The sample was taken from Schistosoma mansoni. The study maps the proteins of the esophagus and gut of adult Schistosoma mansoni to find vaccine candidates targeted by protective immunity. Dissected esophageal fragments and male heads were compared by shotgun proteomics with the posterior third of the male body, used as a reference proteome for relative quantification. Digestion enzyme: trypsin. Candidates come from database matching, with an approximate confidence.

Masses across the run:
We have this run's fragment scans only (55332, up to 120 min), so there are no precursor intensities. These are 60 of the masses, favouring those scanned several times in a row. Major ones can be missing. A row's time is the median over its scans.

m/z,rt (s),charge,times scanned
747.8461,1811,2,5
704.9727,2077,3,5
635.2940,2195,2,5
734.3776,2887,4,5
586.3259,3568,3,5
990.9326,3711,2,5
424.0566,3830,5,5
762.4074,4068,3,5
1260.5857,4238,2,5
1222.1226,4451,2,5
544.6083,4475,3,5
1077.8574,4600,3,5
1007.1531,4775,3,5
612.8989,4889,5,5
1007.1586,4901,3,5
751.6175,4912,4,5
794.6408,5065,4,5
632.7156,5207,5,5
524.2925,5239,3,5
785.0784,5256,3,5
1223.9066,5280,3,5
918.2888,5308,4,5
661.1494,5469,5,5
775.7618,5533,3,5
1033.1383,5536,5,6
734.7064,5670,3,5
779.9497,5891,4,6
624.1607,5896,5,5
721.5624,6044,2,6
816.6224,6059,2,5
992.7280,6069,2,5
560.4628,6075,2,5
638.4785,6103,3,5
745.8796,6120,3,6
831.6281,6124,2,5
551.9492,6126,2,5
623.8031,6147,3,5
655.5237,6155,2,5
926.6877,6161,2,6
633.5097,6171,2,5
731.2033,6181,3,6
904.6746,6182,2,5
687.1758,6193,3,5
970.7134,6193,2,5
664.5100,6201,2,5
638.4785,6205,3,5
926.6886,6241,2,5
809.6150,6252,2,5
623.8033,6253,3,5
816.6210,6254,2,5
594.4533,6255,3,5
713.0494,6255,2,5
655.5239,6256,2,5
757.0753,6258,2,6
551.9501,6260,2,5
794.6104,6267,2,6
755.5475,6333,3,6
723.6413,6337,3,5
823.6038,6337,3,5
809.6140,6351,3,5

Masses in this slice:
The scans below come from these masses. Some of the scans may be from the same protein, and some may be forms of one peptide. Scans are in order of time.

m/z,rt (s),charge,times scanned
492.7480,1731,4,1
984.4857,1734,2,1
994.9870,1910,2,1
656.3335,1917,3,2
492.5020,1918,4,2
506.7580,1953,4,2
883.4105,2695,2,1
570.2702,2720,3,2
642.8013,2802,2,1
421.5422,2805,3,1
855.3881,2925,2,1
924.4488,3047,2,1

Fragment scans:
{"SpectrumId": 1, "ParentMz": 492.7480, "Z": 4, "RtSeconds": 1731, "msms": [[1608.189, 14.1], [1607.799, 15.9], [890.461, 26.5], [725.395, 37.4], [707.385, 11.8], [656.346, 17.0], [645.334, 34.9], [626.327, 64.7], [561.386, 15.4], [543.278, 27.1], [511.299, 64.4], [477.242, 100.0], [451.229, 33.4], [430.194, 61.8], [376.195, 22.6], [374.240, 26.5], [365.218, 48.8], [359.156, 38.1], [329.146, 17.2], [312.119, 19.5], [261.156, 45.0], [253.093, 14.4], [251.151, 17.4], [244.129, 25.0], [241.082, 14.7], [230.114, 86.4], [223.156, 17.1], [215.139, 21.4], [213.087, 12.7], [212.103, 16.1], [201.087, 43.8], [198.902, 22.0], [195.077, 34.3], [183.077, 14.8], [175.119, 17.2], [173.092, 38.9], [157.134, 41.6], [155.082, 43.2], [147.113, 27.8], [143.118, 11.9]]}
Ion assignments:
- 147.11: y1
- 173.09: internal-EA-CO
- 183.08: internal-EA-H2O
- 201.09: internal-EA
- 212.10: b2-H2O
- 213.09: b2-NH3
- 223.16: internal-HL-CO
- 230.11: b2
- 244.13: y2-NH3
- 251.15: internal-HL
- 253.09: internal-N[Deamidated]H
- 261.16: y2
- 329.15: internal-QEA
- 359.16: b3
- 374.24: y3
- 430.19: b4
- 511.30: y4
- 543.28: b5
- 626.33: y5
- 725.40: y6
Proposed sequence: TQEALQAEEDKVN[Deamidated]HLNK
How sure: 99%
From: Paramyosin (A0A3Q0KIP4)

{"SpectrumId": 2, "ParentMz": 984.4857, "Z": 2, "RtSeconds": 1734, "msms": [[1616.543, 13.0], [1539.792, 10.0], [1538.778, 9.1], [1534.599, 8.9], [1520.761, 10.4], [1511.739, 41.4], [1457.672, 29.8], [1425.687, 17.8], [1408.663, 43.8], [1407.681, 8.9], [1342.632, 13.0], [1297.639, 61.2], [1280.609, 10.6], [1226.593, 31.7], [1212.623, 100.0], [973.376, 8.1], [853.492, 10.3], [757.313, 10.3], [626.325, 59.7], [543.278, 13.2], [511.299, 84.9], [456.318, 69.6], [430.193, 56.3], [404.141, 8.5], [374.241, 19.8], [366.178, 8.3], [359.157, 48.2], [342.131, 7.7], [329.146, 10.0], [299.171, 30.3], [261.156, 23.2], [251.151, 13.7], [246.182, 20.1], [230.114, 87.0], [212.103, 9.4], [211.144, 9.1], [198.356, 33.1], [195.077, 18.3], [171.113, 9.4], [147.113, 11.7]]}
Same neutral mass as scan 1, at another charge and at about the same time. Shared peaks include that scan's b3, b4, b5, y1, y2, y3, y4 and y5.
Ion assignments:
- 147.11: y1
- 212.10: b2-H2O
- 230.11: b2
- 251.15: internal-HL
- 261.16: y2
- 329.15: internal-QEA
- 342.13: b3-NH3
- 359.16: b3
- 366.18: internal-N[Deamidated]HL
- 374.24: y3
- 430.19: b4
- 511.30: y4
- 543.28: b5
- 626.33: y5
- 853.49: y7
- 1226.59: y10
- 1280.61: y11-NH3
- 1297.64: y11
- 1407.68: y12-H2O
- 1408.66: y12-NH3
- 1425.69: y12
- 1457.67: b13
- 1520.76: y13-H2O
- 1538.78: y13
- 1539.79: y13 13C
Proposed sequence: TQEALQAEEDKVN[Deamidated]HLNK
How sure: 99%
From: Paramyosin (A0A3Q0KIP4)

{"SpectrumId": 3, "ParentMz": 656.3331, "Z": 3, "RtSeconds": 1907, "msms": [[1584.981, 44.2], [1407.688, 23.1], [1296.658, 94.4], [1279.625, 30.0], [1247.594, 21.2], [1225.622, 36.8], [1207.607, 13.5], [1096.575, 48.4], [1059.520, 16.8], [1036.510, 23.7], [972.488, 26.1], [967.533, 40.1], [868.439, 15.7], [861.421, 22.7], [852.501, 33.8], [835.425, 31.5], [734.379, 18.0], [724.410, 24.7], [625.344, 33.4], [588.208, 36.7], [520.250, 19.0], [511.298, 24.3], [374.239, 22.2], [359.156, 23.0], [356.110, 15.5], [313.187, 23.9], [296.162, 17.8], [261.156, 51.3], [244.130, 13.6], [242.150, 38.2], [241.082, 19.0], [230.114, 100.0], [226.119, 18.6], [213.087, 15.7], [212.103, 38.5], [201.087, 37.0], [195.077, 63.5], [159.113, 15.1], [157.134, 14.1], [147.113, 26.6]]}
Relative to scan 2, the neutral mass is about 0.98 Da lighter. The peaks in common include that scan's b2, b3, y1, y2, y3 and y4. Shifted by that mass: that scan's y5 to 625.34, y7 to 852.50, y10 to 1225.62, y11 to 1296.66.
Ion assignments:
- 147.11: y1
- 201.09: internal-EA
- 212.10: b2-H2O
- 213.09: b2-NH3
- 230.11: b2
- 242.15: internal-LQ
- 244.13: y2-NH3
- 261.16: y2
- 313.19: internal-ALQ
- 359.16: b3
- 374.24: y3
- 511.30: y4
- 625.34: y5
- 724.41: y6
- 852.50: y7
- 967.53: y8
- 1096.58: y9
- 1207.61: y10-H2O
- 1225.62: y10
- 1279.63: y11-NH3
- 1296.66: y11
- 1407.69: y12-NH3
Proposed sequence: TQEALQAEEDKVNHLNK
How sure: 99%
From: Paramyosin (A0A3Q0KIP4)

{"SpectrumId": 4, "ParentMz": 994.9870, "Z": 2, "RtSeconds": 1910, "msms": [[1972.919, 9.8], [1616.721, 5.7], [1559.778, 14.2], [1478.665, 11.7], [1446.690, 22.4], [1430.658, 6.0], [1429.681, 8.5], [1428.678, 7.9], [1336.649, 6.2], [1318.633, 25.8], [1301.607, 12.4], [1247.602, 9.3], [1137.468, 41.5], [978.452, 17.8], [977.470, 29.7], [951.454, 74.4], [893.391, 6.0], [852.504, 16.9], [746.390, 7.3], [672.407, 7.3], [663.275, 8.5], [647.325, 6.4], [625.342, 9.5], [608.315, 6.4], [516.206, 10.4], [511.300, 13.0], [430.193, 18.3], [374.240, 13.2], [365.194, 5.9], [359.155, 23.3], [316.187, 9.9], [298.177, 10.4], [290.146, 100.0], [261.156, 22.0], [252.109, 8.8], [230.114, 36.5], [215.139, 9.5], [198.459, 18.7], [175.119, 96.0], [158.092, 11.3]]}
Relative to scan 3, this peptide measures about 21.98 Da heavier. Recurring here: that scan's b2, b3, y2, y3, y4, y5 and y7. Moved by the same mass: that scan's y10 to 1247.60, y11 to 1318.63.
Ion assignments:
- 230.11: b2
- 252.11: internal-NH
- 261.16: y2
- 359.16: b3
- 365.19: internal-NHL
- 374.24: y3
- 430.19: b4
- 511.30: y4
- 608.32: y5-NH3
- 625.34: y5
- 852.50: y7
- 1137.47: b10
- 1247.60: y10
- 1301.61: y11-NH3
- 1318.63: y11
- 1428.68: y12-H2O
- 1429.68: y12-NH3
- 1446.69: y12
- 1478.67: b13
- 1559.78: y13
Proposed sequence: TQEALQAEEDKVNHLNK with a sodium ion in place of a proton (+21.982 Da); the site is not settled
How sure: 90%
From: Paramyosin (A0A3Q0KIP4)

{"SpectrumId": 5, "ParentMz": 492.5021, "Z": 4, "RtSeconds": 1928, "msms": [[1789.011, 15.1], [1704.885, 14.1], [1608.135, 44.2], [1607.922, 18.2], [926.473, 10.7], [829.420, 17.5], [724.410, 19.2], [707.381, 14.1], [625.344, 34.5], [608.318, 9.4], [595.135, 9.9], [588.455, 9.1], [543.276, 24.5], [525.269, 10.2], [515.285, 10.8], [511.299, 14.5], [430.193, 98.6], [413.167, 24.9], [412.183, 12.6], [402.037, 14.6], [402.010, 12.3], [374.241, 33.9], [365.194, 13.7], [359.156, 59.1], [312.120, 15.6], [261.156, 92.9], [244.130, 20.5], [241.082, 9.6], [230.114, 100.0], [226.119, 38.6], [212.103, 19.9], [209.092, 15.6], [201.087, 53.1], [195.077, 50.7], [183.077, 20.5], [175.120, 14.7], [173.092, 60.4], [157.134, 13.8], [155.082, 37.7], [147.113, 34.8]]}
The same neutral mass as scan 3, at another charge and at about the same time. Recurring here: scan 3's b2, b3, y1, y2, y3, y4, y5 and y6.
Ion assignments:
- 147.11: y1
- 173.09: internal-EA-CO
- 183.08: internal-EA-H2O
- 201.09: internal-EA
- 212.10: b2-H2O
- 230.11: b2
- 244.13: y2-NH3
- 261.16: y2
- 359.16: b3
- 365.19: internal-NHL
- 374.24: y3
- 412.18: b4-H2O
- 413.17: b4-NH3
- 430.19: b4
- 511.30: y4
- 515.29: a5
- 525.27: b5-H2O
- 543.28: b5
- 608.32: y5-NH3
- 625.34: y5
- 707.38: y6-NH3
- 724.41: y6
Proposed sequence: TQEALQAEEDKVNHLNK
How sure: 99%
From: Paramyosin (A0A3Q0KIP4)

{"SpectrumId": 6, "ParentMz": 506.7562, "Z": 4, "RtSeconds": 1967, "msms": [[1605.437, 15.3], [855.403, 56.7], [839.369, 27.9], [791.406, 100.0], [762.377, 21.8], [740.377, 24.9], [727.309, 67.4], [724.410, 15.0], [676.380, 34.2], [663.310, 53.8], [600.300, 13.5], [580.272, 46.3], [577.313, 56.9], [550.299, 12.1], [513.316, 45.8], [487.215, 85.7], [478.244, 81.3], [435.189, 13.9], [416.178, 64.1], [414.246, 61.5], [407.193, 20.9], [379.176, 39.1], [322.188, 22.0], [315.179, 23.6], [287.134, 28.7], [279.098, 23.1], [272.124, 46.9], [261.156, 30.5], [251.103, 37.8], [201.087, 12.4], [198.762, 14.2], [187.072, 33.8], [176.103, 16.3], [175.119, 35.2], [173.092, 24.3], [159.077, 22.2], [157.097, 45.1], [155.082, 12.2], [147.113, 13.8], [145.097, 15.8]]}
Relative to scan 5, the neutral mass is about 57.02 Da heavier. Recurring here: that scan's y1, y2 and y6. Shifted by that mass: scan 5's b2 to 287.13, b3 to 416.18, b4 to 487.22, b5 to 600.30.
Ion assignments:
- 147.11: y1
- 159.08: b1
- 261.16: y2
- 287.13: b2
- 416.18: b3
- 487.22: b4
- 600.30: b5
- 724.41: y6
Proposed sequence: [Carbamidomethyl]-TQEALQAEEDKVNHLNK
How sure: 90%
From: Paramyosin (A0A3Q0KIP4)

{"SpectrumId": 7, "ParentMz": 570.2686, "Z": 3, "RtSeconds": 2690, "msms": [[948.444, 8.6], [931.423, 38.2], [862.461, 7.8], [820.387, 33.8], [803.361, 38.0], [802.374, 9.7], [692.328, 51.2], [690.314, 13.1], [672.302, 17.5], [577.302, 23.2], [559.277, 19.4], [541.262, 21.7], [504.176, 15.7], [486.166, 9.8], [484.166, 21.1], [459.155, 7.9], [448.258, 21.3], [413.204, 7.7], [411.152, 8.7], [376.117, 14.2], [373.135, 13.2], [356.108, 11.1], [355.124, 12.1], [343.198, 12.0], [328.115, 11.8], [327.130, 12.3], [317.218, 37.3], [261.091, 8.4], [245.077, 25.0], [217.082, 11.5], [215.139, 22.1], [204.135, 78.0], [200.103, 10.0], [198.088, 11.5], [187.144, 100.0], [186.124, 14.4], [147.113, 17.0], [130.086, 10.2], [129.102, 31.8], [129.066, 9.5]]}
Ion assignments:
- 129.10: y1-H2O
- 130.09: y1-NH3
- 147.11: y1
- 186.12: y2-H2O
- 187.14: a2
- 200.10: internal-AQ
- 204.14: y2
- 215.14: b2
- 217.08: internal-SE
- 245.08: internal-DE
- 261.09: internal-EM
- 317.22: y3
- 343.20: b3
- 355.12: internal-QDE-H2O
- 373.14: internal-QDE
- 376.12: internal-DEM
- 413.20: b4-NH3
- 448.26: y4
- 504.18: internal-QDEM
- 541.26: b5-H2O
- 559.28: b5
- 577.30: y5
- 672.30: b6-H2O
- 690.31: b6
- 692.33: y6
- 802.37: y7-H2O
- 803.36: y7-NH3
- 820.39: y7
- 931.42: y8-NH3
- 948.44: y8
Proposed sequence: TLQSEMAQQDEMIGK
How sure: 99%
From: Paramyosin (A0A3Q0KIP4)

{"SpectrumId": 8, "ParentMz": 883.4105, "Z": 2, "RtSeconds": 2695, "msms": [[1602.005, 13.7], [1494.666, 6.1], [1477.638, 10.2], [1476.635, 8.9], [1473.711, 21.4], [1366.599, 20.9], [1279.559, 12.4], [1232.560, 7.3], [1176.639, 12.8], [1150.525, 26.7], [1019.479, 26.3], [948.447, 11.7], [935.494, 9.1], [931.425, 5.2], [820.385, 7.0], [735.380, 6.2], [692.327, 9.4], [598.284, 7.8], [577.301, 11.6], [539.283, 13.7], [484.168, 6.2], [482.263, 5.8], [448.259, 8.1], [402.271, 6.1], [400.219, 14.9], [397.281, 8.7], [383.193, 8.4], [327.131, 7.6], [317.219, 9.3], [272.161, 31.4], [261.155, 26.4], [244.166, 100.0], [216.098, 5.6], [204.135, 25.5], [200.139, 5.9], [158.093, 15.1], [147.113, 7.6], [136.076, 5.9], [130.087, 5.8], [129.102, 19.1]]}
Ion assignments:
- 129.10: y1-H2O
- 130.09: y1-NH3
- 147.11: y1
- 204.14: y2
- 216.10: internal-QS
- 244.17: a2
- 272.16: b2
- 317.22: y3
- 383.19: b3-NH3
- 400.22: b3
- 448.26: y4
- 577.30: y5
- 598.28: b5-H2O
- 692.33: y6
- 820.39: y7
- 931.43: y8-NH3
- 948.45: y8
- 1019.48: y9
- 1150.53: y10
- 1279.56: y11
- 1366.60: y12
- 1476.64: y13-H2O
- 1477.64: y13-NH3
- 1494.67: y13
Proposed sequence: [Carbamidomethyl]-TLQSEMAQQDEMIGK
How sure: 40%
Next best: another sequence or form, 60%
From: Paramyosin (A0A3Q0KIP4), if the peptide is right

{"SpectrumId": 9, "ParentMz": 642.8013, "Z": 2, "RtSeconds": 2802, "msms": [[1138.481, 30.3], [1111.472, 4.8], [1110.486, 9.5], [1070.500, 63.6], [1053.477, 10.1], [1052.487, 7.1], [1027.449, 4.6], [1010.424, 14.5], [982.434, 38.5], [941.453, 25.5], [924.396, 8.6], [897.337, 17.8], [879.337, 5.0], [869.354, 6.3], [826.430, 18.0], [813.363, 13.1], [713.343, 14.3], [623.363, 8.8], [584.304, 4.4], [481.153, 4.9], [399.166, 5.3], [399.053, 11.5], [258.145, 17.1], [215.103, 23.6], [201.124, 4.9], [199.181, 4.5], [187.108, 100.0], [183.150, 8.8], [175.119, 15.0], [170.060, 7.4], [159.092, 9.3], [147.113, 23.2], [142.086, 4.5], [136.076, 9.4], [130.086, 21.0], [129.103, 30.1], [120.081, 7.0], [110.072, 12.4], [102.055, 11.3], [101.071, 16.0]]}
Ion assignments:
- 101.07: Imm-Q
- 102.06: Imm-E
- 129.10: y1-H2O
- 130.09: y1-NH3
- 147.11: y1
- 187.11: a2
- 201.12: internal-SL
- 215.10: b2
- 258.15: y2-NH3
- 713.34: y6
- 826.43: y7
- 869.35: a8
- 879.34: b8-H2O
- 897.34: b8
- 941.45: y8
- 982.43: a9
- 1010.42: b9
- 1052.49: y9-H2O
- 1053.48: y9-NH3
- 1070.50: y9
- 1110.49: a10
- 1138.48: b10
Proposed sequence: DVEDLESSLQK with a sodium ion in place of a proton (+21.982 Da) (unlocalised)
How sure: 90%
From: Paramyosin (A0A3Q0KIP4)

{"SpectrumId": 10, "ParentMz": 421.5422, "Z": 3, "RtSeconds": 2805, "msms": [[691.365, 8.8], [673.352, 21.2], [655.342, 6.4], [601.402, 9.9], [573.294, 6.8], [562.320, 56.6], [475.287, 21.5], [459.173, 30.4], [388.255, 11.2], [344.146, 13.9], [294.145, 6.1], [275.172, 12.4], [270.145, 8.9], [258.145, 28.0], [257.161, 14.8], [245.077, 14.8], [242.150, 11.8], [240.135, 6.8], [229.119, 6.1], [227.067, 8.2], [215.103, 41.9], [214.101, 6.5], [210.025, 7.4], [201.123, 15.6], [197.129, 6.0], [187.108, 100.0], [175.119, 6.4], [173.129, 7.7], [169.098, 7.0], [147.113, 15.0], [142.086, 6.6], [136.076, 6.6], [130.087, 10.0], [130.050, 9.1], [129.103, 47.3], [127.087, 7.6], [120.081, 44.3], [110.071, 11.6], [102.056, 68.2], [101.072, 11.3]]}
Relative to scan 9, the neutral mass is about 21.98 Da lighter. Recurring here: scan 9's b2 and y1. Shifted by that mass: that scan's y6 to 691.37.
Ion assignments:
- 101.07: Imm-Q
- 102.06: Imm-E
- 129.10: y1-H2O
- 130.09: y1-NH3
- 147.11: y1
- 173.13: internal-SL-CO
- 187.11: a2
- 201.12: internal-SL
- 215.10: b2
- 227.07: internal-ED-H2O
- 229.12: internal-VE
- 242.15: internal-LQ
- 245.08: internal-ED
- 257.16: y2-H2O
- 258.15: y2-NH3
- 275.17: y2
- 344.15: b3
- 388.26: y3
- 459.17: b4
- 475.29: y4
- 562.32: y5
- 673.35: y6-H2O
- 691.37: y6
Proposed sequence: DVEDLESSLQK
How sure: 99%
From: Paramyosin (A0A3Q0KIP4)

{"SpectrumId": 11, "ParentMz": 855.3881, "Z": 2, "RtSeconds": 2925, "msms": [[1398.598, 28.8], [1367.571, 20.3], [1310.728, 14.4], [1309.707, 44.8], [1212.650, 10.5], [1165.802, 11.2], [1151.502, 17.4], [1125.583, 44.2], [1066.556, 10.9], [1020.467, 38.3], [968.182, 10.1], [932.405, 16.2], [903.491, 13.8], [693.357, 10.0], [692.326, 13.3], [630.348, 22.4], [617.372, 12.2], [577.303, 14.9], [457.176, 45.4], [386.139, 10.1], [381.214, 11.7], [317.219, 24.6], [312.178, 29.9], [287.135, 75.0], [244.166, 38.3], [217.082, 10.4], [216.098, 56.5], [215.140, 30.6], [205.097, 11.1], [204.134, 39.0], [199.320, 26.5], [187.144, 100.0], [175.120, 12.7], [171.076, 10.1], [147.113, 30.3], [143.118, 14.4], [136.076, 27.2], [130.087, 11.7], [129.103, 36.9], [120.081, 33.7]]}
Against scan 7, the neutral mass is about 0.98 Da heavier. Recurring here: scan 7's b2, y1, y2, y3, y5 and y6.
Ion assignments:
- 129.10: y1-H2O
- 130.09: y1-NH3
- 147.11: y1
- 187.14: a2
- 204.13: y2
- 215.14: b2
- 317.22: y3
- 577.30: y5
- 692.33: y6
- 932.41: y8-NH3
- 1020.47: y9
- 1151.50: y10
- 1367.57: y12
Proposed sequence: TLQSEMAQQ[Deamidated]DEMIGK
How sure: 90%
Next best: TLQSEMAQ[Deamidated]QDEMIGK, 10%
Same sequence; the site is what is uncertain.
From: Paramyosin (A0A3Q0KIP4)

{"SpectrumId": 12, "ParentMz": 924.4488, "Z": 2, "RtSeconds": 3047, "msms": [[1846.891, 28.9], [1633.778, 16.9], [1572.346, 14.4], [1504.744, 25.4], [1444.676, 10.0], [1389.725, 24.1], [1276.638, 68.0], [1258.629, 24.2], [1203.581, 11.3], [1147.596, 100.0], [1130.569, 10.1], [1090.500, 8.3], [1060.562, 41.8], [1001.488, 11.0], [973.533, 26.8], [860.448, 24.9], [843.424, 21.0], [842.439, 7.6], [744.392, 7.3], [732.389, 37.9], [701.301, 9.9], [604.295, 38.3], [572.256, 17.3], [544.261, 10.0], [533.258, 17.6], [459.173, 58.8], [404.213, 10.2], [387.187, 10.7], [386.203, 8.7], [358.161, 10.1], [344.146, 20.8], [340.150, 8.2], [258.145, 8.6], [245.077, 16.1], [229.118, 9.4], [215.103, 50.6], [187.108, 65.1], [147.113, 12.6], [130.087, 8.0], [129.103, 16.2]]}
Against scan 10, the neutral mass is about 585.28 Da heavier. Shared peaks include that scan's b2, b3, b4 and y1. Moved by the same mass: that scan's y2 to 860.45 (y7 here), y3 to 973.53 (y8 here), y4 to 1060.56 (y9 here), y5 to 1147.60 (y10 here), y6 to 1276.64 (y11 here).
Ion assignments:
- 129.10: y1-H2O
- 130.09: y1-NH3
- 147.11: y1
- 187.11: a2
- 215.10: b2
- 229.12: internal-VE
- 245.08: internal-ED
- 258.15: y2-H2O
- 340.15: internal-EDL-H2O
- 344.15: b3
- 358.16: internal-EDL
- 386.20: y3-H2O
- 387.19: y3-NH3
- 404.21: y3
- 459.17: b4
- 533.26: y4
- 544.26: a5
- 572.26: b5
- 604.30: y5
- 701.30: b6
- 732.39: y6
- 842.44: y7-H2O
- 843.42: y7-NH3
- 860.45: y7
- 973.53: y8
- 1060.56: y9
- 1130.57: y10-NH3
- 1147.60: y10
- 1258.63: y11-H2O
- 1276.64: y11
- 1389.73: y12
- 1444.68: b13
- 1504.74: y13
- 1633.78: y14
Proposed sequence: DVEDLESSLQKAEQEK
How sure: 99%
From: Paramyosin (A0A3Q0KIP4)

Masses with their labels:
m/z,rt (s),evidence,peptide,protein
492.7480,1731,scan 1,TQEALQAEEDKVN[Deamidated]HLNK,Paramyosin (A0A3Q0KIP4)
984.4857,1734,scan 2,TQEALQAEEDKVN[Deamidated]HLNK,Paramyosin (A0A3Q0KIP4)
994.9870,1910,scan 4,TQEALQAEEDKVNHLNK with a sodium ion in place of a proton (+21.982 Da); the site is not settled,Paramyosin (A0A3Q0KIP4)
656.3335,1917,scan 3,TQEALQAEEDKVNHLNK,Paramyosin (A0A3Q0KIP4)
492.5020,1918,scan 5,TQEALQAEEDKVNHLNK,Paramyosin (A0A3Q0KIP4)
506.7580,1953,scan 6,[Carbamidomethyl]-TQEALQAEEDKVNHLNK,Paramyosin (A0A3Q0KIP4)
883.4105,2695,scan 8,[Carbamidomethyl]-TLQSEMAQQDEMIGK (only a guess),"Paramyosin (A0A3Q0KIP4), if the peptide is right"
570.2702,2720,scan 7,TLQSEMAQQDEMIGK,Paramyosin (A0A3Q0KIP4)
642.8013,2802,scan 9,DVEDLESSLQK + a sodium ion in place of a proton (+21.982 Da) (site open),Paramyosin (A0A3Q0KIP4)
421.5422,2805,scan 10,DVEDLESSLQK,Paramyosin (A0A3Q0KIP4)
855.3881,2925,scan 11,TLQSEMAQQ[Deamidated]DEMIGK (site uncertain),Paramyosin (A0A3Q0KIP4)
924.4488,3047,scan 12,DVEDLESSLQKAEQEK,Paramyosin (A0A3Q0KIP4)

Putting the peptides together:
- Scans 1, 2, 3, 4, 5, 6, 7, 9, 10, 11 and 12: 4 peptides of Paramyosin (A0A3Q0KIP4). These scans cover residues 939-954, 963-977 and 992-1008 of its 1946 residues. Scan 8 may belong here too.